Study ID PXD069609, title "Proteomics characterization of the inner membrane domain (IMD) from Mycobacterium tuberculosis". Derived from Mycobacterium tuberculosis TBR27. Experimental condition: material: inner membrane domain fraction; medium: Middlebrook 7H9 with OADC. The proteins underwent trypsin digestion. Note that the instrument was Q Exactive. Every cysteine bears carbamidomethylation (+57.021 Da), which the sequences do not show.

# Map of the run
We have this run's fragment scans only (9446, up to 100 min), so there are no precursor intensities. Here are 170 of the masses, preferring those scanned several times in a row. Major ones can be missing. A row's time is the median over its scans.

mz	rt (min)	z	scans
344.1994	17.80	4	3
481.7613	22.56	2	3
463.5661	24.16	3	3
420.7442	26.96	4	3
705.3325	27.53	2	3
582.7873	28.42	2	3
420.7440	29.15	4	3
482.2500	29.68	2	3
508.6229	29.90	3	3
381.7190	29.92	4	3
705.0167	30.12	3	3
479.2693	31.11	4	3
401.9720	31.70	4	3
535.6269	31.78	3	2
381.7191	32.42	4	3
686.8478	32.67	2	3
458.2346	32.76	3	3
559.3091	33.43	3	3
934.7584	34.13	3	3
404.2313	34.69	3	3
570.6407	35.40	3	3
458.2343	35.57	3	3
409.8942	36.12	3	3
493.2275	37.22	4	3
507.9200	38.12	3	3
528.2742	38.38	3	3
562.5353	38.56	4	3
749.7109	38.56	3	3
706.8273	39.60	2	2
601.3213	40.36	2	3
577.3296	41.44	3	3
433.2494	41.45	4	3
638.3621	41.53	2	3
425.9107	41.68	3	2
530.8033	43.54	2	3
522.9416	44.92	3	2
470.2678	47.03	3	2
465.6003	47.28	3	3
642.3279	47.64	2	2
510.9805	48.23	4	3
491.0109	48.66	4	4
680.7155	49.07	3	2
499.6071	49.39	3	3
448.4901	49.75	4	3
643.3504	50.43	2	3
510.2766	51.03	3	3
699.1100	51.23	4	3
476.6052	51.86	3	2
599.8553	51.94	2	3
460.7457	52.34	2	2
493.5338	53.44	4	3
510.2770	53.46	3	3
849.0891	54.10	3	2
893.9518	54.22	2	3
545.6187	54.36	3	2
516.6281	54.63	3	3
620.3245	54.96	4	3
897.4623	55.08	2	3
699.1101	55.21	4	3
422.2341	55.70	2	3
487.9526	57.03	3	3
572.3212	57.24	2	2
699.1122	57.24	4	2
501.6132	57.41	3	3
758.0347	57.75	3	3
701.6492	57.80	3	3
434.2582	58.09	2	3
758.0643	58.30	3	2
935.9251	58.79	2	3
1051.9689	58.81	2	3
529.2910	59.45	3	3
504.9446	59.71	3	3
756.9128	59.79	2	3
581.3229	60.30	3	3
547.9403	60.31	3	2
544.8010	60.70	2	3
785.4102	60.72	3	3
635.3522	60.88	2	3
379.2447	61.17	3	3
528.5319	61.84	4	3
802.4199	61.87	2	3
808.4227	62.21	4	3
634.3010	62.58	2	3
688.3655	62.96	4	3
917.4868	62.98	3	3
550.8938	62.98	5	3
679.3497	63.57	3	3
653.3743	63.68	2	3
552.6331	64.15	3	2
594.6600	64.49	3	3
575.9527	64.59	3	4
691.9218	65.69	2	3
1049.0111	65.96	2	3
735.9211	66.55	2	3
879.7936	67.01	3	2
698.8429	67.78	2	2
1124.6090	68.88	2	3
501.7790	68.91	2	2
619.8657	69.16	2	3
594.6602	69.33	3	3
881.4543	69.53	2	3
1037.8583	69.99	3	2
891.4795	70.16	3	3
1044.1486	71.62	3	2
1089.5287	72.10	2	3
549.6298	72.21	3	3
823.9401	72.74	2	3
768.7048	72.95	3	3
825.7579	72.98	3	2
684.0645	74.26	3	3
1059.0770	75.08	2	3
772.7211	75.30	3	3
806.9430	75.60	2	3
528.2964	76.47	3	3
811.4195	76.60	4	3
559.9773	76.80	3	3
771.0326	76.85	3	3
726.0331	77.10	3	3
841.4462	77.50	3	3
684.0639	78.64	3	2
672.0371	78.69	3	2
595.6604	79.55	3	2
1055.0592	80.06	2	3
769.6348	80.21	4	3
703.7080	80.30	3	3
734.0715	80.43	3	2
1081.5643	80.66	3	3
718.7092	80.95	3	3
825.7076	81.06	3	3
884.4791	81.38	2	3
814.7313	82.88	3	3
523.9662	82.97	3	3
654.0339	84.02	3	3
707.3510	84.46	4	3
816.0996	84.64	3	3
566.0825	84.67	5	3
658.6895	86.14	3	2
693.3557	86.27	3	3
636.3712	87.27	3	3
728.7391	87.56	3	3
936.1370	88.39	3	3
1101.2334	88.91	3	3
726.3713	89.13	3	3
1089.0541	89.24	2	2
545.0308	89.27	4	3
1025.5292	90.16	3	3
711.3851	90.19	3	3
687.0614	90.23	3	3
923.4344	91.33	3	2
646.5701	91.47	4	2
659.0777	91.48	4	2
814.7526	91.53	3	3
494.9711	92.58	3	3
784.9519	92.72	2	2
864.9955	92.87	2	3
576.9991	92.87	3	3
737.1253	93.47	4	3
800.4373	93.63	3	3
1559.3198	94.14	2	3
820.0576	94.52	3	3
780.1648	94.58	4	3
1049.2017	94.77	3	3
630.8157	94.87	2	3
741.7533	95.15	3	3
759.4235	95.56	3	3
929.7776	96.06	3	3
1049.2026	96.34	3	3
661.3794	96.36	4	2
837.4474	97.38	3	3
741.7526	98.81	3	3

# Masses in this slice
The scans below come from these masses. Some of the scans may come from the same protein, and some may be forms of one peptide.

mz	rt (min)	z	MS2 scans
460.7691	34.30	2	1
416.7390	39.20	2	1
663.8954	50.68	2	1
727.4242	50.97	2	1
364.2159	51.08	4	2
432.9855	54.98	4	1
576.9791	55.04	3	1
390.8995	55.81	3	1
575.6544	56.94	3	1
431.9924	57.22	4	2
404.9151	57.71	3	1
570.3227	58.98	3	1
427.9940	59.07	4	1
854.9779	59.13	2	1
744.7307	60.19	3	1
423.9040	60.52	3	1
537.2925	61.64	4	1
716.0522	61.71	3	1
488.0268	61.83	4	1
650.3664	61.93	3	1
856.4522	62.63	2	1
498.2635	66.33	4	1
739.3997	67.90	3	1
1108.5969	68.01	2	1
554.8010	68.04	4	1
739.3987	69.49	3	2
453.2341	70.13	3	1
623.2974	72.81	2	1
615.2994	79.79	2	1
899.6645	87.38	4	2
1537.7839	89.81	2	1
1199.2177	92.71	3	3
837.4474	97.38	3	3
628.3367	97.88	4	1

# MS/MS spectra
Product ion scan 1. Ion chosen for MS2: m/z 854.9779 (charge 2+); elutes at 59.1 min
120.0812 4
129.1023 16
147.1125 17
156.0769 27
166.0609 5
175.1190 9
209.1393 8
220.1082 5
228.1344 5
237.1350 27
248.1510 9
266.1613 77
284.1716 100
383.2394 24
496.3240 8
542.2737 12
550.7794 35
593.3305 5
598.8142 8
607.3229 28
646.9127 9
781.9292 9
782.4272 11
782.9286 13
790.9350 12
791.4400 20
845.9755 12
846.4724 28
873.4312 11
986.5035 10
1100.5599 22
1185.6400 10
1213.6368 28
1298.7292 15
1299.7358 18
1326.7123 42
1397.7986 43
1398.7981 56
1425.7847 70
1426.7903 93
Fragment matches: y1 +K 147.1125 | y2 +H 284.1716 | y3 +V 383.2394 | y4 +L 496.3240 | b8 873.4312 | b9 +L 986.5035 | b10 +N 1100.5599 | b10^2 550.7794 | b11 +L 1213.6368 | b11^2 607.3229 | b12 +L 1326.7123 | b13 +V 1425.7847 | b14^2 +H 781.9292 | y1-H2O 129.1023 | y2-H2O 266.1613 | b10-NH3^2 542.2737 | b11-NH3^2 598.8142 | a11 1185.6400 | a12 1298.7292 | a13 1397.7986 | parent-H2O^2 845.9755 | parent-NH3^2 846.4724 | internal VH-CO 209.1393 | internal LN 228.1344 | internal VH 237.1350 | b14^2+i 782.4272 | b14^2+2i 782.9286 | a12+i 1299.7358 | a13+i 1398.7981 | b13+i 1426.7903
Ranking:
1. MGNDRVTVLNLLVHK (very high)
Source protein: Large ribosomal subunit protein uL3 (rplC, P9WH87)

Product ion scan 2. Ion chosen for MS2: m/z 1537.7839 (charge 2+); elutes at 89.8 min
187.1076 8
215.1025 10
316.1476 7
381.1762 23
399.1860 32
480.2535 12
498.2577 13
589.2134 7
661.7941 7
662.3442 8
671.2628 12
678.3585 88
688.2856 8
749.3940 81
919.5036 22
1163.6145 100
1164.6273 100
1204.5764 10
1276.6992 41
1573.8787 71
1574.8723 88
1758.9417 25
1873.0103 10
Fragment matches: y4 480.2535 | y6 +PT 678.3585 | y7 +A 749.3940 | y9 +GI 919.5036 | y11 +PF 1163.6145 | y12 +L 1276.6992 | y15 +PTV 1573.8787 | y17 +GQ 1758.9417 | y22^2 1164.6273 | b2 +DV 215.1025 | b3 +T 316.1476 | b4-H2O 399.1860 | b5-H2O 498.2577 | a2 187.1076 | y15+i 1574.8723
Ranking:
1. DVTTVCAGWNVLGQPTVLPFGIAPTGFTR (high)
Source protein: Putative L-lactate dehydrogenase (lldD, P9WND5)

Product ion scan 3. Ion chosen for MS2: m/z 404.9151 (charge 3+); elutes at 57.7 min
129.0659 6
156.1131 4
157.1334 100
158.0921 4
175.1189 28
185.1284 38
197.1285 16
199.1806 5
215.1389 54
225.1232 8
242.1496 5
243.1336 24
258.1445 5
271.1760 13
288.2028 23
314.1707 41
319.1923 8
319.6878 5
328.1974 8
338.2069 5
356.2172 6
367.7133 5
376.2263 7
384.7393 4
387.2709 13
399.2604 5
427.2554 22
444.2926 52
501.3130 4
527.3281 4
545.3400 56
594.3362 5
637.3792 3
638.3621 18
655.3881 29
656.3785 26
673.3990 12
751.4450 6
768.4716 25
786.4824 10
Fragment matches: y1 +R 175.1189 | y2 +I 288.2028 | y3 +V 387.2709 | y4 +G 444.2926 | y5 +T 545.3400 | y6 +Q 673.3990 | y7 +L 786.4824 | b2 +AI 185.1284 | b3 +E 314.1707 | b4 +I 427.2554 | y1-NH3 158.0921 | y2-NH3 271.1760 | y5-H2O 527.3281 | y6-H2O 655.3881 | y6-NH3 656.3785 | y6-H2O^2 328.1974 | y7-H2O 768.4716 | y7-H2O^2 384.7393 | a2 157.1334 | a4 399.2604 | internal IE-CO 215.1389 | internal IE-H2O 225.1232 | internal LQ 242.1496 | internal IE 243.1336 | internal TGV 258.1445 | internal IEI-H2O 338.2069 | internal IEI 356.2172
Ranking:
1. AIEILQTGVIR (very high)
Source protein: Putative L-lactate dehydrogenase (lldD, P9WND5)

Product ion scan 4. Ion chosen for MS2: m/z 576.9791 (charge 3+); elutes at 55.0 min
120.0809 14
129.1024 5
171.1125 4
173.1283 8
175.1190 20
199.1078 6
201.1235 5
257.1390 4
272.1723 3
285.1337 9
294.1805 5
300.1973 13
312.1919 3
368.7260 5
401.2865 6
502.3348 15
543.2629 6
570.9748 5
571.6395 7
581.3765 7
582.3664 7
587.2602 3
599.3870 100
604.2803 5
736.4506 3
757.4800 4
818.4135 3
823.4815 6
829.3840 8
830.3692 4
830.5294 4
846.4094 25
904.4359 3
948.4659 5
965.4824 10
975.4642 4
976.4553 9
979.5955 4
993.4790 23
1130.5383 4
Fragment matches: y1 +R 175.1190 | y3 +IL 401.2865 | y4 +T 502.3348 | y5 +P 599.3870 | y5^2 300.1973 | y6 +H 736.4506 | y6^2 368.7260 | b5 604.2803 | b7 +IE 846.4094 | b8 +F 993.4790 | b9 +H 1130.5383 | y5-H2O 581.3765 | y5-NH3 582.3664 | b5-NH3 587.2602 | b7-NH3 829.3840 | b8-H2O 975.4642 | b8-NH3 976.4553 | a7 818.4135 | a8 965.4824 | parent-H2O^3 570.9748 | internal PT-CO 171.1125 | internal PT 199.1078 | internal FH-CO 257.1390 | internal FH 285.1337 | internal PTI-H2O 294.1805 | internal PTI 312.1919 | F immonium 120.0809
Ranking:
1. QGFRDIEFHPTILR (very high)
Source protein: Putative L-lactate dehydrogenase (lldD, P9WND5)

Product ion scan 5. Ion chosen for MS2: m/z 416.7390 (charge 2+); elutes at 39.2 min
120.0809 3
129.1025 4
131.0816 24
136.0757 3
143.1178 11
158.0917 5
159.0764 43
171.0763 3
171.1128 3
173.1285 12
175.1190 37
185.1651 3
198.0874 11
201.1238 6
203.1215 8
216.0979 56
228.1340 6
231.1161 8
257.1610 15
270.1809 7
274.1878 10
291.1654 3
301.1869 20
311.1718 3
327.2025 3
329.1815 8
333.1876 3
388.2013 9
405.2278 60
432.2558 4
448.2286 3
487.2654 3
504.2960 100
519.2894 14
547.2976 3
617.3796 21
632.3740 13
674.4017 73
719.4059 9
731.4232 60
Fragment matches: y1 +R 175.1190 | y2 +V 274.1878 | y3 +M 405.2278 | y4 +V 504.2960 | y5 +L 617.3796 | y6 +G 674.4017 | y7 +G 731.4232 | b2 +TG 159.0764 | b3 +G 216.0979 | b4 +L 329.1815 | y1-NH3 158.0917 | y2-NH3 257.1610 | y3-NH3 388.2013 | y4-NH3 487.2654 | b3-H2O 198.0874 | b4-H2O 311.1718 | a2 131.0816 | a4 301.1869 | internal GL-CO 143.1178 | internal GL 171.1128 | internal VM-CO 203.1215 | internal GGL 228.1340 | internal VM 231.1161 | internal GLV 270.1809 | internal GGLV 327.2025
Ranking:
1. TGGLVMVR (very high)
Source protein: Large ribosomal subunit protein uL3 (rplC, P9WH87)

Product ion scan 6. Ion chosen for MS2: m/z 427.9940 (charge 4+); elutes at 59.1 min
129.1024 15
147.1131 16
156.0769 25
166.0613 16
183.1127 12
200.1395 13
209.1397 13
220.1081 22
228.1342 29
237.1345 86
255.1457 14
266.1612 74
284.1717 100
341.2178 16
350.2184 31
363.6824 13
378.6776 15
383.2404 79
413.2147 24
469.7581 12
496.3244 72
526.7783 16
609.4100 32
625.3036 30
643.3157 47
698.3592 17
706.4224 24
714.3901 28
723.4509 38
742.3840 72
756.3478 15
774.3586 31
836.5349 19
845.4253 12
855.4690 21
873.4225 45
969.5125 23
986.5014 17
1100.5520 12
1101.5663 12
The same neutral mass as scan 1, in a different charge state and at about the same time. Recurring here: that scan's b8, b9, b10, y1, y2, y3 and y4.
Fragment matches: y1 +K 147.1131 | y2 +H 284.1717 | y3 +V 383.2404 | y4 +L 496.3244 | y5 +L 609.4100 | y6 +N 723.4509 | y7 +L 836.5349 | b7 774.3586 | b8 +V 873.4225 | b9 +L 986.5014 | b10 +N 1100.5520 | y1-H2O 129.1024 | y2-H2O 266.1612 | y6-NH3 706.4224 | b7-H2O 756.3478 | b7-H2O^2 378.6776 | a8 845.4253 | internal LN-CO 200.1395 | internal VH-CO 209.1397 | internal LN 228.1342 | internal VH 237.1345 | internal LNL 341.2178 | internal LVH 350.2184 | b10+i 1101.5663
Ranking:
1. MGNDRVTVLNLLVHK (very high)
Source protein: Large ribosomal subunit protein uL3 (rplC, P9WH87)

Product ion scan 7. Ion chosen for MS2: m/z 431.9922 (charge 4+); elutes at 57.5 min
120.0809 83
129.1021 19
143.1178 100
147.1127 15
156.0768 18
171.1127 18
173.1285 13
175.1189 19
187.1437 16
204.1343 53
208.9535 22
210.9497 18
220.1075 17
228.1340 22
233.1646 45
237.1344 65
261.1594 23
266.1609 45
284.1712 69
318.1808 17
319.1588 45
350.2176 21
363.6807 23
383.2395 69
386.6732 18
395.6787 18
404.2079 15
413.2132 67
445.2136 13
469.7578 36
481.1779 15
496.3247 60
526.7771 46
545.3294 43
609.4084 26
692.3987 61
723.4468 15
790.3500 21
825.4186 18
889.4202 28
Relative to scan 6, the neutral mass is about 15.99 Da heavier. The peaks in common include that scan's y1, y2, y3, y4, y5 and y6. Moved by the same mass: scan 6's b7 to 790.3500, b8 to 889.4202.
Fragment matches: y1 +K 147.1127 | y2 +H 284.1712 | y3 +V 383.2395 | y4 +L 496.3247 | y5 +L 609.4084 | y6 +N 723.4468 | b7 790.3500 | b7^2 395.6787 | b8 +V 889.4202 | b8^2 445.2136 | y1-H2O 129.1021 | y2-H2O 266.1609 | b7-H2O^2 386.6732 | b8-CH4SO 825.4186 | internal LVH 350.2176
Ranking:
1. M[Oxidation]GNDRVTVLNLLVHK (very high)
Source protein: Large ribosomal subunit protein uL3 (rplC, P9WH87)

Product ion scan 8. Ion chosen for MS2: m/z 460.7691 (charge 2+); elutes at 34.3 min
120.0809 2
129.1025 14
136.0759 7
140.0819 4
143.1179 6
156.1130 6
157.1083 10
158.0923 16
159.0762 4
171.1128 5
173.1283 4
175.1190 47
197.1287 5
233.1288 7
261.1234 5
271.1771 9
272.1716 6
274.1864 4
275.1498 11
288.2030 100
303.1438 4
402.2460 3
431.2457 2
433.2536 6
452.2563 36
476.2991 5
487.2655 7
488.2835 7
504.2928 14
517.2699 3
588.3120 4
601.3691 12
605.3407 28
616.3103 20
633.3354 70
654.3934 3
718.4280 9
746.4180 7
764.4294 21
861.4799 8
Fragment matches: y1 +R 175.1190 | y2 +L 288.2030 | y4 +AE 488.2835 | y5 +L 601.3691 | y6 +Y 764.4294 | b3 +RYL 433.2536 | b4 +A 504.2928 | b5 +E 633.3354 | b6 +L 746.4180 | y1-H2O 157.1083 | y1-NH3 158.0923 | y2-NH3 271.1771 | b2-NH3 303.1438 | b4-NH3 487.2655 | b5-NH3 616.3103 | a4 476.2991 | a5 605.3407 | a6 718.4280 | parent-NH3^2 452.2563 | Y immonium 136.0759
Ranking:
1. RYLAELR (very high)
Source protein: Large ribosomal subunit protein uL3 (rplC, P9WH87)

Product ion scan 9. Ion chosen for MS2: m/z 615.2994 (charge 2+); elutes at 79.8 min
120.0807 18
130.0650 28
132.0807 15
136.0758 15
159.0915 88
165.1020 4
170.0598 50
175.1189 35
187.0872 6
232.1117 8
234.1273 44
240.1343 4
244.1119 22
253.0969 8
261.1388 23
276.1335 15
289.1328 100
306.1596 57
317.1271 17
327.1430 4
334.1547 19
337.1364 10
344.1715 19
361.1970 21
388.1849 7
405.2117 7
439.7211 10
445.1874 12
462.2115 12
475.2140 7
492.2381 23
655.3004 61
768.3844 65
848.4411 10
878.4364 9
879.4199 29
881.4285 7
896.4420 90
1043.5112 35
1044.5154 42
Fragment matches: y1 +R 175.1189 | y2 +W 361.1970 | y3 +M 492.2381 | y4 +Y 655.3004 | y5 +L 768.3844 | y6 +Q 896.4420 | y7 +F 1043.5112 | b2 +WF 334.1547 | b3 +Q 462.2115 | y2-NH3 344.1715 | y3-NH3 475.2140 | y6-NH3 879.4199 | b3-NH3 445.1874 | a2 306.1596 | internal FQ 276.1335 | internal QLY 405.2117 | F immonium 120.0807 | Y immonium 136.0758 | W immonium 159.0915 | y7+i 1044.5154
Ranking:
1. WFQLYMWR (very high)
Source protein: Putative L-lactate dehydrogenase (lldD, P9WND5)

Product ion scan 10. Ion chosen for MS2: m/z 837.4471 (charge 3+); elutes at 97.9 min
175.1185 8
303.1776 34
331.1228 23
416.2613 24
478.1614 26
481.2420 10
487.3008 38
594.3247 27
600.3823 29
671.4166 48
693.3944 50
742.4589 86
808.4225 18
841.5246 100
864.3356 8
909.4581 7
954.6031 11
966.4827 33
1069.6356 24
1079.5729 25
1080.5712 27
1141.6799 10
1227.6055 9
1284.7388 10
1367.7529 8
Fragment matches: y1 +R 175.1185 | y3 +GA 303.1776 | y4 +L 416.2613 | y5 +A 487.3008 | y6 +I 600.3823 | y7 +A 671.4166 | y8 +A 742.4589 | y9 +V 841.5246 | y10 +I 954.6031 | y11 +D 1069.6356 | y14 +SGA 1284.7388 | b4 481.2420 | b5 +L 594.3247 | b6 +V 693.3944 | b7 +D 808.4225 | b8 +T 909.4581 | b9 +G 966.4827 | b10 +I 1079.5729 | y15-CH4SO 1367.7529 | internal SGAD 331.1228 | b10+i 1080.5712
Ranking:
1. HTEILVDTGIM[Oxidation]SGADIVAAIALGAR (very high)
Source protein: Putative L-lactate dehydrogenase (lldD, P9WND5)

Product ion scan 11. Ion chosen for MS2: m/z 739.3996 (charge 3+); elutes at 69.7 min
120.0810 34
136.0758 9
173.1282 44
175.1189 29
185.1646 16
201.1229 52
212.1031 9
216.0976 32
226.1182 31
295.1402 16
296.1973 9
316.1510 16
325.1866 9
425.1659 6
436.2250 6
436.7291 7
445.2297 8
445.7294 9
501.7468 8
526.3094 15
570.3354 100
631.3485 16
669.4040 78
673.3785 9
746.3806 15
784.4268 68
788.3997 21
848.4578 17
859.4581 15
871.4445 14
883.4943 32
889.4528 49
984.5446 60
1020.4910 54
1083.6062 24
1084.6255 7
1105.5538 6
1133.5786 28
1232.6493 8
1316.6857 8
Fragment matches: y1 +R 175.1189 | y6 570.3354 | y7 +V 669.4040 | y8 +D 784.4268 | y9 +V 883.4943 | y10 +T 984.5446 | y11 +V 1083.6062 | b6 526.3094 | b7 +F 673.3785 | b8 +D 788.3997 | b9 +T 889.4528 | b9^2 445.2297 | b10 +M 1020.4910 | b11 +L 1133.5786 | b12 +V 1232.6493 | b2-NH3^2 120.0810 | b9-H2O 871.4445 | b9-H2O^2 436.2250 | b10-H2O^2 501.7468 | internal VT-CO 173.1282 | internal VT 201.1229 | internal VPV 296.1973 | internal TVD 316.1510 | internal PVAG 325.1866 | b9-H2O^2+i 436.7291 | b9^2+i 445.7294 | y11+i 1084.6255
Ranking:
1. RVAAAGFDTMLVTVDVPVAGAR (very high)
Source protein: Putative L-lactate dehydrogenase (lldD, P9WND5)

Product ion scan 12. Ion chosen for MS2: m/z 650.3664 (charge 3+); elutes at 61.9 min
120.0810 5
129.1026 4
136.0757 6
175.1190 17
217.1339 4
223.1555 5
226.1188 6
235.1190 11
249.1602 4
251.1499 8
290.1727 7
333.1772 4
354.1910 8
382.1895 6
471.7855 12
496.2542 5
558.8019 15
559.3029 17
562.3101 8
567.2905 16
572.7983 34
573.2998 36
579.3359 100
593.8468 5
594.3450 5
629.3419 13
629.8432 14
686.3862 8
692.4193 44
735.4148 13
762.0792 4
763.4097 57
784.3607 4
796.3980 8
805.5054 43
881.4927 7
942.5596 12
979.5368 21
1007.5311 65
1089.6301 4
Fragment matches: y1 +R 175.1190 | y5 579.3359 | y5^2 290.1727 | y6 +L 692.4193 | y7 +L 805.5054 | y8 +H 942.5596 | y8^2 471.7855 | y9 +F 1089.6301 | y10^2 +P 593.8468 | b4 496.2542 | b5 +A 567.2905 | b7 +PV 763.4097 | b9 +PF 1007.5311 | b10^2 +H 572.7983 | b11^2 +L 629.3419 | y5-NH3 562.3101 | a7 735.4148 | a9 979.5368 | internal HL-CO 223.1555 | internal PH 235.1190 | internal HL 251.1499 | internal PFH 382.1895 | F immonium 120.0810 | b10^2+i 573.2998 | y10^2+i 594.3450 | b11^2+i 629.8432
Ranking:
1. [Gln->pyro-Glu]-QLDRAPVPFHLLPHVAR (very high)
Source protein: Putative L-lactate dehydrogenase (lldD, P9WND5)

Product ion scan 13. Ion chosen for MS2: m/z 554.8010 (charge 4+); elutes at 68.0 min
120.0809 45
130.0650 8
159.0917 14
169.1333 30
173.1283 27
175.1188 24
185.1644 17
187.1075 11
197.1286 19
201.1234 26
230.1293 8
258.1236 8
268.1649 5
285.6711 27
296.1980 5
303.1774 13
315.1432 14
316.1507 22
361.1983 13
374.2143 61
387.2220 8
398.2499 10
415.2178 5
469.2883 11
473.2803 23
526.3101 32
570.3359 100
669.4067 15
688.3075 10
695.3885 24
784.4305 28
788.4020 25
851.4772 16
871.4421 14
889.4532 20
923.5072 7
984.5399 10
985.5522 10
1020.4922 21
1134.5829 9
The same neutral mass as scan 11, at another charge, but 2 min earlier. Shared peaks include that scan's b8, b9, b10, y1, y6, y7, y8 and y10.
Fragment matches: y1 +R 175.1188 | y3 +GA 303.1774 | y4 +A 374.2143 | y5 +V 473.2803 | y6 +P 570.3359 | y6^2 285.6711 | y7 +V 669.4067 | y8 +D 784.4305 | y10 +TV 984.5399 | b4 398.2499 | b5 +A 469.2883 | b6 +G 526.3101 | b8 +FD 788.4020 | b9 +T 889.4532 | b10 +M 1020.4922 | b2-NH3^2 120.0809 | b9-H2O 871.4421 | internal VP-CO 169.1333 | internal VT-CO 173.1283 | internal VP 197.1286 | internal VT 201.1234 | internal PVA 268.1649 | internal VPV 296.1980 | internal TVD 316.1507 | internal VTVD 415.2178 | y10+i 985.5522
Ranking:
1. RVAAAGFDTMLVTVDVPVAGAR (very high)
Source protein: Putative L-lactate dehydrogenase (lldD, P9WND5)

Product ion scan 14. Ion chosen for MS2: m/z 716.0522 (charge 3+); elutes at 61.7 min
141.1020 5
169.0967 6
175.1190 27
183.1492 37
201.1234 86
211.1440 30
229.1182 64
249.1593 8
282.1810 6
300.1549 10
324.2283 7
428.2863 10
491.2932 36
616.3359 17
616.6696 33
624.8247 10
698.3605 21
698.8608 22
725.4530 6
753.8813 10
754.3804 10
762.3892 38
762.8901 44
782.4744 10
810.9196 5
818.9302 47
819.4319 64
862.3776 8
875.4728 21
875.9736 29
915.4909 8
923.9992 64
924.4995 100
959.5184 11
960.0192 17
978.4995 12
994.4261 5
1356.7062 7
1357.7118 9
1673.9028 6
Fragment matches: y1 +R 175.1190 | y4 +TSK 491.2932 | y8 978.4995 | y10^2 +NR 624.8247 | y11^2 +F 698.3605 | y12^2 +Q 762.3892 | y13^2 +L 818.9302 | y14^2 +L 875.4728 | y15^2 +P 923.9992 | y15^3 616.3359 | y16^2 +A 959.5184 | b2 +DL 229.1182 | b3 +A 300.1549 | y12-NH3^2 753.8813 | y15-NH3^2 915.4909 | b14-H2O^2 819.4319 | a2 201.1234 | internal AP-CO 141.1020 | internal AP 169.0967 | internal PL-CO 183.1492 | internal PL 211.1440 | internal LAP 282.1810 | internal PLL 324.2283 | y15^3+i 616.6696 | y11^2+i 698.8608 | y12-NH3^2+i 754.3804 | y12^2+i 762.8901 | y14^2+i 875.9736 | y15^2+i 924.4995 | y16^2+i 960.0192
Ranking:
1. DLAPLLQFNRPQFDTSKR (very high)
Source protein: Putative L-lactate dehydrogenase (lldD, P9WND5)

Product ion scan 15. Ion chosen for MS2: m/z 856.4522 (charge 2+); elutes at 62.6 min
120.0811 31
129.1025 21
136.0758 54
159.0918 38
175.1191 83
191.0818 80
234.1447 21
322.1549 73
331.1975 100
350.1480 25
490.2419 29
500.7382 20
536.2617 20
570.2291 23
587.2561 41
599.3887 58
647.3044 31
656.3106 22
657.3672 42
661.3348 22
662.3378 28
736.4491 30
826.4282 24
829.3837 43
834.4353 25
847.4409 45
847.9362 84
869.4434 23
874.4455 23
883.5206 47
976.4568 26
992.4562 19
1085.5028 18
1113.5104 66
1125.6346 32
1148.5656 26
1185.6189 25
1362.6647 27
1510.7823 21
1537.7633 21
Compared with scan 4, this peptide measures about 17.03 Da lighter. The peaks in common include scan 4's y1, y5 and y6. Shifted by that mass: that scan's b5 to 587.2561, b7 to 829.3837, b8 to 976.4568, b9 to 1113.5104.
Fragment matches: y1 +R 175.1191 | y5 599.3887 | y6 +H 736.4491 | y7 +F 883.5206 | y9 +IE 1125.6346 | b5 587.2561 | b7 +IE 829.3837 | b8 +F 976.4568 | b9 +H 1113.5104 | b11^2 +PT 656.3106 | b13 +IL 1537.7633 | b5-NH3 570.2291 | b11-H2O^2 647.3044 | a9 1085.5028 | parent-H2O^2 847.4409 | parent-NH3^2 847.9362 | F immonium 120.0811
Ranking:
1. [Gln->pyro-Glu]-QGFRDIEFHPTILR (high)
Source protein: Putative L-lactate dehydrogenase (lldD, P9WND5)

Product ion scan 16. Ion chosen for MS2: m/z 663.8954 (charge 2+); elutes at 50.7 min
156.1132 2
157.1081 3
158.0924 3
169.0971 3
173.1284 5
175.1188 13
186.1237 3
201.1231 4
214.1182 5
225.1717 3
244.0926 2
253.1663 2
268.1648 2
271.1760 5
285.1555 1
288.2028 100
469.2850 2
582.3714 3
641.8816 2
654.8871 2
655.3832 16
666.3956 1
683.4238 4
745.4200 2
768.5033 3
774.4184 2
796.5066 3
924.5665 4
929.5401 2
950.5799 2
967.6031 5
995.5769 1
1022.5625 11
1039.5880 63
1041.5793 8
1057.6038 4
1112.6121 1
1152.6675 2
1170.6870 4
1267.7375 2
Fragment matches: y1 +R 175.1188 | y2 +L 288.2028 | y6 745.4200 | y8 +AL 929.5401 | y10 +GA 1057.6038 | y11 +L 1170.6870 | b5 469.2850 | b6 +L 582.3714 | b7 +T 683.4238 | b8 +I 796.5066 | b9 +Q 924.5665 | b10 +D 1039.5880 | b11 +L 1152.6675 | y1-H2O 157.1081 | y1-NH3 158.0924 | y2-NH3 271.1760 | b2-NH3 253.1663 | b7-NH3 666.3956 | b10-NH3 1022.5625 | a8 768.5033 | parent-H2O^2 654.8871 | parent-NH3^2 655.3832 | internal QD 244.0926
Ranking:
1. RLGAALTIQDLR (very high)
Source protein: Putative L-lactate dehydrogenase (lldD, P9WND5)

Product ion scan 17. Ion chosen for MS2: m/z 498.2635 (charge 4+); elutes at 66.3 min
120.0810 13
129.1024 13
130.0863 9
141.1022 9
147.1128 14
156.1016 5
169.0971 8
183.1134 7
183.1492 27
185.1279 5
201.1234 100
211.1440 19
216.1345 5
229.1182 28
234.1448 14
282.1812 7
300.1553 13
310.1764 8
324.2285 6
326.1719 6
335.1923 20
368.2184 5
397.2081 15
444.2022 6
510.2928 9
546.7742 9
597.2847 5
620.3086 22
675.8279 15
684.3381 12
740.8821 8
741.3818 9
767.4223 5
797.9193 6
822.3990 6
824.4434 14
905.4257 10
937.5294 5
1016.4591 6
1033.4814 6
Relative to scan 14, the neutral mass is about 156.11 Da lighter. Shared peaks include that scan's b2 and b3. Shifted by that mass, divided by the ion's charge: scan 14's y4 to 335.1923 (y3 here), y8 to 822.3990 (y7 here), y10^2 to 546.7742 (y9^2 here), y11^2 to 620.3086 (y10^2 here), y12^2 to 684.3381 (y11^2 here).
Fragment matches: y1 +K 147.1128 | y2 +S 234.1448 | y3 +T 335.1923 | y5 +FD 597.2847 | y7 +PQ 822.3990 | y9^2 +NR 546.7742 | y10^2 +F 620.3086 | y11^2 +Q 684.3381 | y12^2 +L 740.8821 | b2 +DL 229.1182 | b3 +A 300.1553 | b4 +P 397.2081 | b5 +L 510.2928 | y1-H2O 129.1024 | y1-NH3 130.0863 | y2-H2O 216.1345 | y11-NH3^2 675.8279 | a2 201.1234 | internal AP-CO 141.1022 | internal AP 169.0971 | internal PL-CO 183.1492 | internal LA 185.1279 | internal PL 211.1440 | internal LAP 282.1812 | internal PLL 324.2285 | F immonium 120.0810 | y12^2+i 741.3818
Ranking:
1. DLAPLLQFNRPQFDTSK (very high)
Source protein: Putative L-lactate dehydrogenase (lldD, P9WND5)

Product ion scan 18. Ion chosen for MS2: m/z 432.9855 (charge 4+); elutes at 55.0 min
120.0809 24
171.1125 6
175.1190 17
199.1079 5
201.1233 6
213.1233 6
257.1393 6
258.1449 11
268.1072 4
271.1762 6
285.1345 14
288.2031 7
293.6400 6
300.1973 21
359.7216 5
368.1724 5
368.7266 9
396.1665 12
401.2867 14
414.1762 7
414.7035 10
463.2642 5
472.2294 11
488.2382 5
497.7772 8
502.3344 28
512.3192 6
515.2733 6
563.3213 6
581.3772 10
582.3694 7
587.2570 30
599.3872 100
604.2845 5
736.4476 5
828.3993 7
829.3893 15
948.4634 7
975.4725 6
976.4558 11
Same neutral mass as scan 4, at another charge and at about the same time. Recurring here: scan 4's b5, y1, y3, y4, y5, y5^2, y6 and y6^2.
Fragment matches: y1 +R 175.1190 | y2 +L 288.2031 | y3 +I 401.2867 | y4 +T 502.3344 | y5 +P 599.3872 | y5^2 300.1973 | y6 +H 736.4476 | y6^2 368.7266 | y9^2 +IEF 563.3213 | b5 604.2845 | y2-NH3 271.1762 | y5-H2O 581.3772 | y6-H2O^2 359.7216 | y8-H2O^2 497.7772 | b4-NH3 472.2294 | b5-NH3 587.2570 | b5-H2O^2 293.6400 | b7-H2O 828.3993 | b7-NH3 829.3893 | b7-H2O^2 414.7035 | b8-H2O 975.4725 | b8-NH3 976.4558 | b8-H2O^2 488.2382 | internal PT-CO 171.1125 | internal PT 199.1079 | internal FH-CO 257.1393 | internal FH 285.1345 | internal EFH-H2O 396.1665 | internal EFH 414.1762 | F immonium 120.0809
Ranking:
1. QGFRDIEFHPTILR (very high)
Source protein: Putative L-lactate dehydrogenase (lldD, P9WND5)

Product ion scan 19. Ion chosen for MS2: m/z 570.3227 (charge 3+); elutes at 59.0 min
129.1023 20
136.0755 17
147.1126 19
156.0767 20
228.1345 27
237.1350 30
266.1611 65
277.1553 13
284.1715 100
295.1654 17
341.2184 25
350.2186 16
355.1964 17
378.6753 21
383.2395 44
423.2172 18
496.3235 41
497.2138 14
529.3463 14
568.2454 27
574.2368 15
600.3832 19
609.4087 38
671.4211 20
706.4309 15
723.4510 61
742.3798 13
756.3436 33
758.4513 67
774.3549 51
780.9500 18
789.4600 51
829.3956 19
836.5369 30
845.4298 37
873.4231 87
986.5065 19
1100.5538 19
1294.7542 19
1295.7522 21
The same neutral mass as scan 6, at another charge and at about the same time. The peaks in common include scan 6's b10, y1, y2, y3, y4, y5, y6 and y7.
Fragment matches: y1 +K 147.1126 | y2 +H 284.1715 | y3 +V 383.2395 | y4 +L 496.3235 | y5 +L 609.4087 | y6 +N 723.4510 | y7 +L 836.5369 | y14^2 789.4600 | b5 574.2368 | b7 +VT 774.3549 | b8 +V 873.4231 | b9 +L 986.5065 | b10 +N 1100.5538 | y1-H2O 129.1023 | y2-H2O 266.1611 | y6-NH3 706.4309 | y14-NH3^2 780.9500 | b7-H2O 756.3436 | b7-H2O^2 378.6753 | a8 845.4298 | internal LN 228.1345 | internal VH 237.1350 | internal LNL 341.2184 | internal LVH 350.2186
Ranking:
1. MGNDRVTVLNLLVHK (very high)
Source protein: Large ribosomal subunit protein uL3 (rplC, P9WH87)

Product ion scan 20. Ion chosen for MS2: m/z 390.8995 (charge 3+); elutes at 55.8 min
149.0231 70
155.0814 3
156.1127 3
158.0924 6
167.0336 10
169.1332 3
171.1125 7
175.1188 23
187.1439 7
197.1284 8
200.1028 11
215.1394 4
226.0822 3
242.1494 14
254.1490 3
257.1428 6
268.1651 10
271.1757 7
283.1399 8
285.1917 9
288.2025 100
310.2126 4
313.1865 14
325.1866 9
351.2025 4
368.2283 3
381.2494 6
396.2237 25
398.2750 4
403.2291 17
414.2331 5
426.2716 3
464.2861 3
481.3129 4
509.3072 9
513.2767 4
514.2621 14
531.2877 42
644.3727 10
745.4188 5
Against scan 16, this peptide measures about 156.10 Da lighter. Recurring here: scan 16's y1, y2 and y6. Shifted by that mass: that scan's b5 to 313.1865 (b4 here), b6 to 426.2716 (b5 here).
Fragment matches: y1 +R 175.1188 | y2 +L 288.2025 | y3 +D 403.2291 | y4 +Q 531.2877 | y5 +I 644.3727 | y6 +T 745.4188 | b2 +LG 171.1125 | b3 +A 242.1494 | b4 +A 313.1865 | b5 +L 426.2716 | y1-NH3 158.0924 | y2-NH3 271.1757 | y4-H2O 513.2767 | y4-NH3 514.2621 | y4-H2O^2 257.1428 | b6-H2O 509.3072 | a4 285.1917 | a5 398.2750 | internal LT-CO 187.1439 | internal LT-H2O 197.1284 | internal GAA 200.1028 | internal LT 215.1394
Ranking:
1. LGAALTIQDLR (very high)
Source protein: Putative L-lactate dehydrogenase (lldD, P9WND5)

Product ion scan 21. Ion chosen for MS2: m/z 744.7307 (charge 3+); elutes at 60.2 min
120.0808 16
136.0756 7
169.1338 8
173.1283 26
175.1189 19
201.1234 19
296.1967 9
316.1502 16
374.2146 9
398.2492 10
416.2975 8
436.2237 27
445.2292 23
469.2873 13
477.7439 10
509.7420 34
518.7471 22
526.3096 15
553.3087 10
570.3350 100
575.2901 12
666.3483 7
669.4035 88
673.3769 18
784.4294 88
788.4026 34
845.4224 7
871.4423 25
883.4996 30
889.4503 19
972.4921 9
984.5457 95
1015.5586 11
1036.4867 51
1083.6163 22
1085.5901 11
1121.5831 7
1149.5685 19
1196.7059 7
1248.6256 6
Relative to scan 11, the neutral mass is about 15.99 Da heavier. Shared peaks include scan 11's b9^2, y1, y6, y7, y8, y9, y10 and y11. Shifted by that mass: scan 11's b10 to 1036.4867, b11 to 1149.5685.
Fragment matches: y1 +R 175.1189 | y4 +AGA 374.2146 | y6 +PV 570.3350 | y7 +V 669.4035 | y8 +D 784.4294 | y9 +V 883.4996 | y10 +T 984.5457 | y11 +V 1083.6163 | y12 +L 1196.7059 | b4 398.2492 | b5 +A 469.2873 | b6 +G 526.3096 | b7 +F 673.3769 | b8 +D 788.4026 | b9 +T 889.4503 | b9^2 445.2292 | b10 +M[Oxidation] 1036.4867 | b10^2 518.7471 | b11 +L 1149.5685 | b11^2 575.2901 | y6-NH3 553.3087 | y16-NH3^2 845.4224 | b2-NH3^2 120.0808 | b9-H2O 871.4423 | b9-H2O^2 436.2237 | b10-CH4SO 972.4921 | b10-H2O^2 509.7420 | b13-H2O^2 666.3483 | a11 1121.5831 | internal VT-CO 173.1283 | internal VT 201.1234 | internal VPV 296.1967 | internal TVD 316.1502
Ranking:
1. RVAAAGFDTM[Oxidation]LVTVDVPVAGAR (very high)
Source protein: Putative L-lactate dehydrogenase (lldD, P9WND5)

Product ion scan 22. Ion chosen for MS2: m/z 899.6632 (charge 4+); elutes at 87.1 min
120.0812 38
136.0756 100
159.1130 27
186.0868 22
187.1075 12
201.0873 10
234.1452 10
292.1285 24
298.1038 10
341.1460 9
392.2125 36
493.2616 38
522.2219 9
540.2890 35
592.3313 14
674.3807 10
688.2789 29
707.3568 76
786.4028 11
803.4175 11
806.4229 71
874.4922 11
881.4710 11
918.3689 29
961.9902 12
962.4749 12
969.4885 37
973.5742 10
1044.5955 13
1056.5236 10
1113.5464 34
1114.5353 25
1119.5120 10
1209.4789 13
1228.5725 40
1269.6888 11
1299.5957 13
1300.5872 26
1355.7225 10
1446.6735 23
Fragment matches: y2 +SK 234.1452 | y4 +GT 392.2125 | y5 +T 493.2616 | y6 +V 592.3313 | y7 +D 707.3568 | y8 +V 806.4229 | y9 +Y 969.4885 | y10 +S 1056.5236 | y11 +G 1113.5464 | y12 +D 1228.5725 | y13 +A 1299.5957 | y14 +F 1446.6735 | b7 688.2789 | b9 +TE 918.3689 | b11 +YQ 1209.4789 | internal GQ 186.0868 | internal AE 201.0873 | internal YQ 292.1285 | internal TEYQ 522.2219 | F immonium 120.0812 | Y immonium 136.0756 | y11+i 1114.5353
Ranking:
1. LDDSDAATEYQVGQELTAEIFADGSYVDVTGTSK (high)
Source protein: Large ribosomal subunit protein uL3 (rplC, P9WH87)

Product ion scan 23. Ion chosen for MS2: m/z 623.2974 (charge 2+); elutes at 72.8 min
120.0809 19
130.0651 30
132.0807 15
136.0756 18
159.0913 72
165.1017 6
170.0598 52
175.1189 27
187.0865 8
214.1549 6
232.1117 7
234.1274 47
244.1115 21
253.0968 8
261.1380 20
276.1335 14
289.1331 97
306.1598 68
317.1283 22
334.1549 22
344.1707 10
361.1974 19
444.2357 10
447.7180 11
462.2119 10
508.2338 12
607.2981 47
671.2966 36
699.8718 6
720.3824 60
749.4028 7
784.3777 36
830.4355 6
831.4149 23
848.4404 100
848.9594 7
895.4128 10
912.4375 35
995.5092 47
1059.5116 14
Against scan 9, this peptide measures about 16.00 Da heavier. The peaks in common include that scan's b2, b3, y1 and y2. Shifted by that mass: scan 9's y3 to 508.2338, y4 to 671.2966, y5 to 784.3777, y6 to 912.4375, y7 to 1059.5116.
Fragment matches: y1 +R 175.1189 | y2 +W 361.1974 | y3 +M[Oxidation] 508.2338 | y4 +Y 671.2966 | y5 +L 784.3777 | y6 +Q 912.4375 | y7 +F 1059.5116 | b2 +WF 334.1549 | b3 +Q 462.2119 | y2-NH3 344.1707 | y3-CH4SO 444.2357 | y4-CH4SO 607.2981 | y5-CH4SO 720.3824 | y6-CH4SO 848.4404 | y6-NH3 895.4128 | y7-CH4SO 995.5092 | a2 306.1598 | F immonium 120.0809 | Y immonium 136.0756 | W immonium 159.0913
Ranking:
1. WFQLYM[Oxidation]WR (very high)
Source protein: Putative L-lactate dehydrogenase (lldD, P9WND5)

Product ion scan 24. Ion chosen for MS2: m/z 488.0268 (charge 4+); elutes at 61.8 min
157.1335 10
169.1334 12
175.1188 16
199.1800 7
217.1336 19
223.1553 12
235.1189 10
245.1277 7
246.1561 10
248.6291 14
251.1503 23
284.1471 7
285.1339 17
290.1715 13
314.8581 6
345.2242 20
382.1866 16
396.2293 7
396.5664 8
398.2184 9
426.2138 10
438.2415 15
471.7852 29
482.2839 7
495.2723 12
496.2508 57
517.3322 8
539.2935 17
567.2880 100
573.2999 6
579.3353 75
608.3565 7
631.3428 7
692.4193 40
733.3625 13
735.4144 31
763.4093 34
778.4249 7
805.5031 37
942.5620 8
Same neutral mass as scan 12, in a different charge state and at about the same time. Shared peaks include scan 12's b7, y1, y5, y5^2, y6, y7, y8 and y8^2.
Fragment matches: y1 +R 175.1188 | y2 +A 246.1561 | y3 +V 345.2242 | y4 +H 482.2839 | y5 +P 579.3353 | y5^2 290.1715 | y6 +L 692.4193 | y7 +L 805.5031 | y8 +H 942.5620 | y8^2 471.7852 | y8^3 314.8581 | y10^3 +PF 396.2293 | b4 496.2508 | b4^2 248.6291 | b5 +A 567.2880 | b5^2 284.1471 | b7 +PV 763.4093 | a5 539.2935 | a7 735.4144 | internal PF-CO 217.1336 | internal HL-CO 223.1553 | internal PH 235.1189 | internal PF 245.1277 | internal HL 251.1503 | internal FH 285.1339 | internal PFH 382.1866 | internal FHL 398.2184 | internal PFHL 495.2723 | internal PFHLL 608.3565 | y10^3+i 396.5664
Ranking:
1. [Gln->pyro-Glu]-QLDRAPVPFHLLPHVAR (very high)
Source protein: Putative L-lactate dehydrogenase (lldD, P9WND5)

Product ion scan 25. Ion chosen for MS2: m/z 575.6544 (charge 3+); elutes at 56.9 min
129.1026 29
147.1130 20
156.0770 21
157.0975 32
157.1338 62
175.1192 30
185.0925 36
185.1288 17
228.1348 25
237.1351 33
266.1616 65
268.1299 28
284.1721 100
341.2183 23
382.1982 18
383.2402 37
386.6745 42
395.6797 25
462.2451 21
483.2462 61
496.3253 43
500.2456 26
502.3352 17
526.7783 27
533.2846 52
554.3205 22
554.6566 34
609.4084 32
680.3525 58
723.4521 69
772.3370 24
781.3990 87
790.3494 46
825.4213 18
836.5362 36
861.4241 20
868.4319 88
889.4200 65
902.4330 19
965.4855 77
The same neutral mass as scan 7, in a different charge state. Recurring here: that scan's b7^2, b8, y1, y2, y3, y4, y5 and y6.
Fragment matches: y1 +K 147.1130 | y2 +H 284.1721 | y3 +V 383.2402 | y4 +L 496.3253 | y5 +L 609.4084 | y6 +N 723.4521 | y7 +L 836.5362 | b7 790.3494 | b7^2 395.6797 | b8 +V 889.4200 | y1-H2O 129.1026 | y2-H2O 266.1616 | b7-H2O 772.3370 | b7-H2O^2 386.6745 | b8-CH4SO 825.4213 | a8 861.4241 | parent-CH4SO^3 554.3205 | internal LNL 341.2183 | parent-CH4SO^3+i 554.6566
Ranking:
1. M[Oxidation]GNDRVTVLNLLVHK (very high)
Source protein: Large ribosomal subunit protein uL3 (rplC, P9WH87)

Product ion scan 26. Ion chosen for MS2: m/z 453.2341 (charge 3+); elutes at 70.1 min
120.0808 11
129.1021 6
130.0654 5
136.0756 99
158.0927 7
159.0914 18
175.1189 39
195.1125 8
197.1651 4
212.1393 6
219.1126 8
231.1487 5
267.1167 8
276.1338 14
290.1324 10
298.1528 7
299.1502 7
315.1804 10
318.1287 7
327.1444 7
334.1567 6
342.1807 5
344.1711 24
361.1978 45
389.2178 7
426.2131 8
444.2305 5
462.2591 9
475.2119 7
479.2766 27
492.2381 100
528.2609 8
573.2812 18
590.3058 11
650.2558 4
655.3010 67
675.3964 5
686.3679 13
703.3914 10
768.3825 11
Relative to scan 9, this peptide measures about 128.10 Da heavier. Shared peaks include scan 9's y1, y2, y3, y4 and y5. Moved by the same mass: scan 9's b3 to 590.3058 (b4 here).
Fragment matches: y1 +R 175.1189 | y2 +W 361.1978 | y3 +M 492.2381 | y4 +Y 655.3010 | y5 +L 768.3825 | b2 +KW 315.1804 | b2^2 158.0927 | b4 +FQ 590.3058 | b5 +L 703.3914 | y2-NH3 344.1711 | y3-NH3 475.2119 | b2-NH3 298.1528 | b4-NH3 573.2812 | b5-NH3 686.3679 | a5 675.3964 | internal FQ 276.1338 | internal MW-CO 290.1324 | internal MW 318.1287 | internal WF 334.1567 | internal FQL 389.2178 | F immonium 120.0808 | Y immonium 136.0756 | W immonium 159.0914
Ranking:
1. KWFQLYMWR (very high)
Source protein: Putative L-lactate dehydrogenase (lldD, P9WND5)

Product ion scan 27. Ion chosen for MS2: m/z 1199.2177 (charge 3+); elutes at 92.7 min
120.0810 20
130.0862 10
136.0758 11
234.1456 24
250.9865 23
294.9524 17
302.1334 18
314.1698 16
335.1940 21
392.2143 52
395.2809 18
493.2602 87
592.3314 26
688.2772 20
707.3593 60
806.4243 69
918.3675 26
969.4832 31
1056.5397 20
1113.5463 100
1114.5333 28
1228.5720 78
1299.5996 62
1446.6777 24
The same neutral mass as scan 22, in a different charge state, but 6 min later. Recurring here: that scan's y7, y8, y9, y10, y11, y12, y13 and y14.
Fragment matches: y2 +SK 234.1456 | y3 +T 335.1940 | y4 +G 392.2143 | y5 +T 493.2602 | y6 +V 592.3314 | y7 +D 707.3593 | y8 +V 806.4243 | y9 +Y 969.4832 | y10 +S 1056.5397 | y11 +G 1113.5463 | y12 +D 1228.5720 | y13 +A 1299.5996 | y14 +F 1446.6777 | b7 688.2772 | b9 +TE 918.3675 | y1-NH3 130.0862 | internal ATE 302.1334 | internal AEI 314.1698 | F immonium 120.0810 | Y immonium 136.0758 | y11+i 1114.5333
Ranking:
1. LDDSDAATEYQVGQELTAEIFADGSYVDVTGTSK (high)
Source protein: Large ribosomal subunit protein uL3 (rplC, P9WH87)

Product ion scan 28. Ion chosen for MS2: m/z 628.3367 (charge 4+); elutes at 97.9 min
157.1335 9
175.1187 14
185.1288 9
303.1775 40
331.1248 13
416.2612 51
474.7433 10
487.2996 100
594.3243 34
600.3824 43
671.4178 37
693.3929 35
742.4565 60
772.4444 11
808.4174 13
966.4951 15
Same neutral mass as scan 10, at another charge and at about the same time. The peaks in common include scan 10's b9, y1, y3, y4, y5, y6, y7 and y8.
Fragment matches: y1 +R 175.1187 | y3 +GA 303.1775 | y4 +L 416.2612 | y5 +A 487.2996 | y6 +I 600.3824 | y7 +A 671.4178 | y8 +A 742.4565 | b5 594.3243 | b6 +V 693.3929 | b7 +D 808.4174 | b9 +TG 966.4951 | b9-H2O^2 474.7433 | internal AI-CO 157.1335 | internal AI 185.1288 | internal SGAD 331.1248
Ranking:
1. HTEILVDTGIM[Oxidation]SGADIVAAIALGAR (high)
Source protein: Putative L-lactate dehydrogenase (lldD, P9WND5)

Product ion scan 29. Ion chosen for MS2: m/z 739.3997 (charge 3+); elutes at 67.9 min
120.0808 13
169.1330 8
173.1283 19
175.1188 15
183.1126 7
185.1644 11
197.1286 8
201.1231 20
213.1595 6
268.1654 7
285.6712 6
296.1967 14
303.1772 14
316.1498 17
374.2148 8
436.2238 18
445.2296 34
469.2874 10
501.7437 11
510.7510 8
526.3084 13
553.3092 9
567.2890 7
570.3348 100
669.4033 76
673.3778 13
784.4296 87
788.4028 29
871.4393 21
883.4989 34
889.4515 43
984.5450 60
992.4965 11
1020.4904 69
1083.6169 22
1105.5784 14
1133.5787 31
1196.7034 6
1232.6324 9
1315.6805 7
Same precursor as scan 11, but 2 min earlier. Shared peaks include scan 11's b11, y1, y6, y7, y8, y9, y10 and y11.
Fragment matches: y1 +R 175.1188 | y3 +GA 303.1772 | y4 +A 374.2148 | y6 +PV 570.3348 | y6^2 285.6712 | y7 +V 669.4033 | y8 +D 784.4296 | y9 +V 883.4989 | y10 +T 984.5450 | y11 +V 1083.6169 | y12 +L 1196.7034 | b5 469.2874 | b6 +G 526.3084 | b7 +F 673.3778 | b8 +D 788.4028 | b9 +T 889.4515 | b9^2 445.2296 | b10 +M 1020.4904 | b10^2 510.7510 | b11 +L 1133.5787 | b11^2 567.2890 | y6-NH3 553.3092 | b2-NH3^2 120.0808 | b9-H2O 871.4393 | b9-H2O^2 436.2238 | b10-H2O^2 501.7437 | b13-H2O 1315.6805 | a10 992.4965 | a11 1105.5784 | internal VP-CO 169.1330 | internal VT-CO 173.1283 | internal VT-H2O 183.1126 | internal LV-CO 185.1644 | internal VP 197.1286 | internal VT 201.1231 | internal LV 213.1595 | internal PVA 268.1654 | internal VPV 296.1967 | internal TVD 316.1498
Ranking:
1. RVAAAGFDTMLVTVDVPVAGAR (very high)
Source protein: Putative L-lactate dehydrogenase (lldD, P9WND5)

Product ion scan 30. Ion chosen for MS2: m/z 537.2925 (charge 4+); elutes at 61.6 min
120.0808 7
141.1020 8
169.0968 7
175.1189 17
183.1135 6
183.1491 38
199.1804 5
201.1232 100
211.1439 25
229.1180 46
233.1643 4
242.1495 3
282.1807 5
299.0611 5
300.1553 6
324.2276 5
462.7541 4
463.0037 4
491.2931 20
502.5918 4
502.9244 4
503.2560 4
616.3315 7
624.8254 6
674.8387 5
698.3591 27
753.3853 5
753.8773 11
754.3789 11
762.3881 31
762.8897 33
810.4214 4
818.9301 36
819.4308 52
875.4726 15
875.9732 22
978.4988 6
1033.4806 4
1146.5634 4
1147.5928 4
The same neutral mass as scan 14, at another charge and at about the same time. Recurring here: that scan's y4, y8, y10^2, y11^2, y12^2, y13^2, y14^2 and y15^3.
Fragment matches: y1 +R 175.1189 | y4 +TSK 491.2931 | y6 +FD 753.3853 | y8 +PQ 978.4988 | y10^2 +NR 624.8254 | y11^2 +F 698.3591 | y12^2 +Q 762.3881 | y13^2 +L 818.9301 | y14^2 +L 875.4726 | y15^3 +P 616.3315 | b2 +DL 229.1180 | b3 +A 300.1553 | y12-NH3^2 753.8773 | y13-NH3^2 810.4214 | b14-H2O^2 819.4308 | a2 201.1232 | internal AP-CO 141.1020 | internal AP 169.0968 | internal PL-CO 183.1491 | internal PL 211.1439 | internal LQ 242.1495 | internal LAP 282.1807 | internal PLL 324.2276 | internal LQFN 503.2560 | F immonium 120.0808 | y12-NH3^2+i 754.3789 | y12^2+i 762.8897 | y14^2+i 875.9732
Ranking:
1. DLAPLLQFNRPQFDTSKR (very high)
Source protein: Putative L-lactate dehydrogenase (lldD, P9WND5)

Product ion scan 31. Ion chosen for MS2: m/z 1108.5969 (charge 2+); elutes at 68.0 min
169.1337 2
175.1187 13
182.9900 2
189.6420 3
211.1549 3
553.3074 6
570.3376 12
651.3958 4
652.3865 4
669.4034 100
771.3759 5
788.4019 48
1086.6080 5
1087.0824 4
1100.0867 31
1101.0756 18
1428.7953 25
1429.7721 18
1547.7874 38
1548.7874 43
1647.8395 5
The same neutral mass as scan 29, at another charge and at about the same time. Shared peaks include scan 29's b8, y1, y6 and y7.
Fragment matches: y1 +R 175.1187 | y6 570.3376 | y7 +V 669.4034 | y14 1428.7953 | b8 788.4019 | b15 1547.7874 | y6-NH3 553.3074 | b8-NH3 771.3759 | parent-NH3^2 1100.0867 | b15+i 1548.7874
Ranking:
1. RVAAAGFDTMLVTVDVPVAGAR (low)
Source protein: Putative L-lactate dehydrogenase (lldD, P9WND5), if the peptide is right

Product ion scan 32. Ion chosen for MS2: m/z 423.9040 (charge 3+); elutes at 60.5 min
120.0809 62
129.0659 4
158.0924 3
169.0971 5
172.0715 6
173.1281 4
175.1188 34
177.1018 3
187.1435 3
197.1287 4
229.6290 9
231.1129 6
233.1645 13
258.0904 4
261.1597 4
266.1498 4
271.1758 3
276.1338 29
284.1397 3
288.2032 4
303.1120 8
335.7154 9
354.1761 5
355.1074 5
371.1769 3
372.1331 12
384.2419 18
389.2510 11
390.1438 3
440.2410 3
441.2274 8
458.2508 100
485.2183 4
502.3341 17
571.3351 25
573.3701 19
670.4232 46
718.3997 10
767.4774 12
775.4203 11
Fragment matches: y1 +R 175.1188 | y2 +L 288.2032 | y3 +T 389.2510 | y4 +L 502.3341 | y5 +A 573.3701 | y6 +P 670.4232 | y6^2 335.7154 | y7 +P 767.4774 | y7^2 384.2419 | b2 +NG 172.0715 | b3 +M 303.1120 | b4 +S 390.1438 | y1-NH3 158.0924 | y2-NH3 271.1758 | b4-H2O 372.1331 | b5-H2O 485.2183 | internal PPA 266.1498
Ranking:
1. NGMSIPPALTLR (very high)
Source protein: Putative L-lactate dehydrogenase (lldD, P9WND5)
Further peaks fit a co-eluting peptide: AGFLPWR (2+, m/z 423.73): b2 129.0659 | b3 276.1338 | y3 458.2508 | y4 571.3351 | y5 718.3997 | y6 775.4203

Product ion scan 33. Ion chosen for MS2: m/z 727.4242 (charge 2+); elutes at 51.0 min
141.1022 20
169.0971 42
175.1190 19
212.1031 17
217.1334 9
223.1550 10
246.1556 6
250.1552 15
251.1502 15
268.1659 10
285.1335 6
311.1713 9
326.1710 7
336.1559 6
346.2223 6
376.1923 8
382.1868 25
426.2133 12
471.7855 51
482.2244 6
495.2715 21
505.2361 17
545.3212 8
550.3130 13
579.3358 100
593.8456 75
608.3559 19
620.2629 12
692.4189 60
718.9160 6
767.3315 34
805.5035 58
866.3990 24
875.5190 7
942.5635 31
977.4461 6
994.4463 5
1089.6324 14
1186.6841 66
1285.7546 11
Compared with scan 12, the neutral mass is about 495.24 Da lighter. The peaks in common include that scan's y1, y5, y6, y7, y8, y8^2, y9 and y10^2. Shifted by that mass: scan 12's b7 to 268.1659 (b3 here).
Fragment matches: y1 +R 175.1190 | y2 +A 246.1556 | y5 +PHV 579.3358 | y6 +L 692.4189 | y7 +L 805.5035 | y8 +H 942.5635 | y8^2 471.7855 | y9 +F 1089.6324 | y9^2 545.3212 | y10 +P 1186.6841 | y10^2 593.8456 | y11 +V 1285.7546 | b2 +AP 169.0971 | b3 +V 268.1659 | b8 875.5190 | b3-H2O 250.1552 | a2 141.1022 | parent-NH3^2 718.9160 | internal HL-CO 223.1550 | internal HL 251.1502 | internal FH 285.1335 | internal PFH 382.1868 | internal PFHL 495.2715 | internal PFHLL 608.3559
Ranking:
1. APVPFHLLPHVAR (very high)
Source protein: Putative L-lactate dehydrogenase (lldD, P9WND5)

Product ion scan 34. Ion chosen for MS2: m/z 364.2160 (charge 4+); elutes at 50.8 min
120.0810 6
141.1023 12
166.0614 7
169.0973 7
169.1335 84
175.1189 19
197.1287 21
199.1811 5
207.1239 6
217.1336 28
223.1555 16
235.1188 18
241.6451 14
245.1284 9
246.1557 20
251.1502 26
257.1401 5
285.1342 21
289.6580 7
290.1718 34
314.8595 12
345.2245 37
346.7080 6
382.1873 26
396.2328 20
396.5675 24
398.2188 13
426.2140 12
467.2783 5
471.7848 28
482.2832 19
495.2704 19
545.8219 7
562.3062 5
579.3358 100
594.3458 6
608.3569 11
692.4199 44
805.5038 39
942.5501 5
The same neutral mass as scan 33, in a different charge state and at about the same time. Recurring here: that scan's b2, y1, y2, y5, y6, y7 and y8^2.
Fragment matches: y1 +R 175.1189 | y2 +A 246.1557 | y3 +V 345.2245 | y4 +H 482.2832 | y4^2 241.6451 | y5 +P 579.3358 | y5^2 290.1718 | y6 +L 692.4199 | y7 +L 805.5038 | y8^2 +H 471.7848 | y8^3 314.8595 | y10^3 +PF 396.2328 | b2 +AP 169.0973 | y5-NH3 562.3062 | a2 141.1023 | internal PV-CO 169.1335 | internal PV 197.1287 | internal PH-CO 207.1239 | internal PF-CO 217.1336 | internal HL-CO 223.1555 | internal PH 235.1188 | internal PF 245.1284 | internal HL 251.1502 | internal FH-CO 257.1401 | internal FH 285.1342 | internal PFH 382.1873 | internal FHL 398.2188 | internal PFHL 495.2704 | internal PFHLL 608.3569 | F immonium 120.0810 | y10^3+i 396.5675
Ranking:
1. APVPFHLLPHVAR (very high)
Source protein: Putative L-lactate dehydrogenase (lldD, P9WND5)

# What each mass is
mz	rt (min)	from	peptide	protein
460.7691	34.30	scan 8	RYLAELR	rplC
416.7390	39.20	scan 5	TGGLVMVR	rplC
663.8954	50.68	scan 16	RLGAALTIQDLR	lldD
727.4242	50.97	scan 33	APVPFHLLPHVAR	lldD
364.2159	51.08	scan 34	APVPFHLLPHVAR	lldD
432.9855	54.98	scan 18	QGFRDIEFHPTILR	lldD
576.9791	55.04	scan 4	QGFRDIEFHPTILR	lldD
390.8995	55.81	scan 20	LGAALTIQDLR	lldD
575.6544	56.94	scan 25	M[Oxidation]GNDRVTVLNLLVHK	rplC
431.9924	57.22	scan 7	M[Oxidation]GNDRVTVLNLLVHK	rplC
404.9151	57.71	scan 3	AIEILQTGVIR	lldD
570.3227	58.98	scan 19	MGNDRVTVLNLLVHK	rplC
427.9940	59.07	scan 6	MGNDRVTVLNLLVHK	rplC
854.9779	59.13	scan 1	MGNDRVTVLNLLVHK	rplC
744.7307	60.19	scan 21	RVAAAGFDTM[Oxidation]LVTVDVPVAGAR	lldD
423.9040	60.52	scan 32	NGMSIPPALTLR	lldD
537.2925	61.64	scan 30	DLAPLLQFNRPQFDTSKR	lldD
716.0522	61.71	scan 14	DLAPLLQFNRPQFDTSKR	lldD
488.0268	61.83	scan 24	[Gln->pyro-Glu]-QLDRAPVPFHLLPHVAR	lldD
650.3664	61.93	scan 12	[Gln->pyro-Glu]-QLDRAPVPFHLLPHVAR	lldD
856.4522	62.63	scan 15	[Gln->pyro-Glu]-QGFRDIEFHPTILR	lldD
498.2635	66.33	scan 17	DLAPLLQFNRPQFDTSK	lldD
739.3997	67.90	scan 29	RVAAAGFDTMLVTVDVPVAGAR	lldD
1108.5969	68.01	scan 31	RVAAAGFDTMLVTVDVPVAGAR (uncertain)	lldD, if the peptide is right
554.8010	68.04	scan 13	RVAAAGFDTMLVTVDVPVAGAR	lldD
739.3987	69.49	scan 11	RVAAAGFDTMLVTVDVPVAGAR	lldD
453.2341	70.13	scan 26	KWFQLYMWR	lldD
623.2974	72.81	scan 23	WFQLYM[Oxidation]WR	lldD
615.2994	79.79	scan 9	WFQLYMWR	lldD
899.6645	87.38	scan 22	LDDSDAATEYQVGQELTAEIFADGSYVDVTGTSK	rplC
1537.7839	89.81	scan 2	DVTTVCAGWNVLGQPTVLPFGIAPTGFTR	lldD
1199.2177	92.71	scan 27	LDDSDAATEYQVGQELTAEIFADGSYVDVTGTSK	rplC
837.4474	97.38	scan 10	HTEILVDTGIM[Oxidation]SGADIVAAIALGAR	lldD
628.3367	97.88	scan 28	HTEILVDTGIM[Oxidation]SGADIVAAIALGAR	lldD

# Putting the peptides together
- Scans 1, 5, 6, 7, 8, 19, 22, 25 and 27: 4 peptides of Large ribosomal subunit protein uL3 (rplC, P9WH87). These scans cover residues 79-119, 170-184 and 202-209 of its 217 residues.
- Scans 2, 3, 4, 9, 10, 11, 12, 13, 14, 15, 16, 17, 18, 20, 21, 23, 24, 26, 28, 29, 30, 32, 33 and 34: 14 peptides of Putative L-lactate dehydrogenase (lldD, P9WND5). These scans cover residues 12-41, 71-113, 156-164, 175-196, 202-213, 305-321, 326-350 and 373-383 of its 414 residues. Scan 31 may belong here too.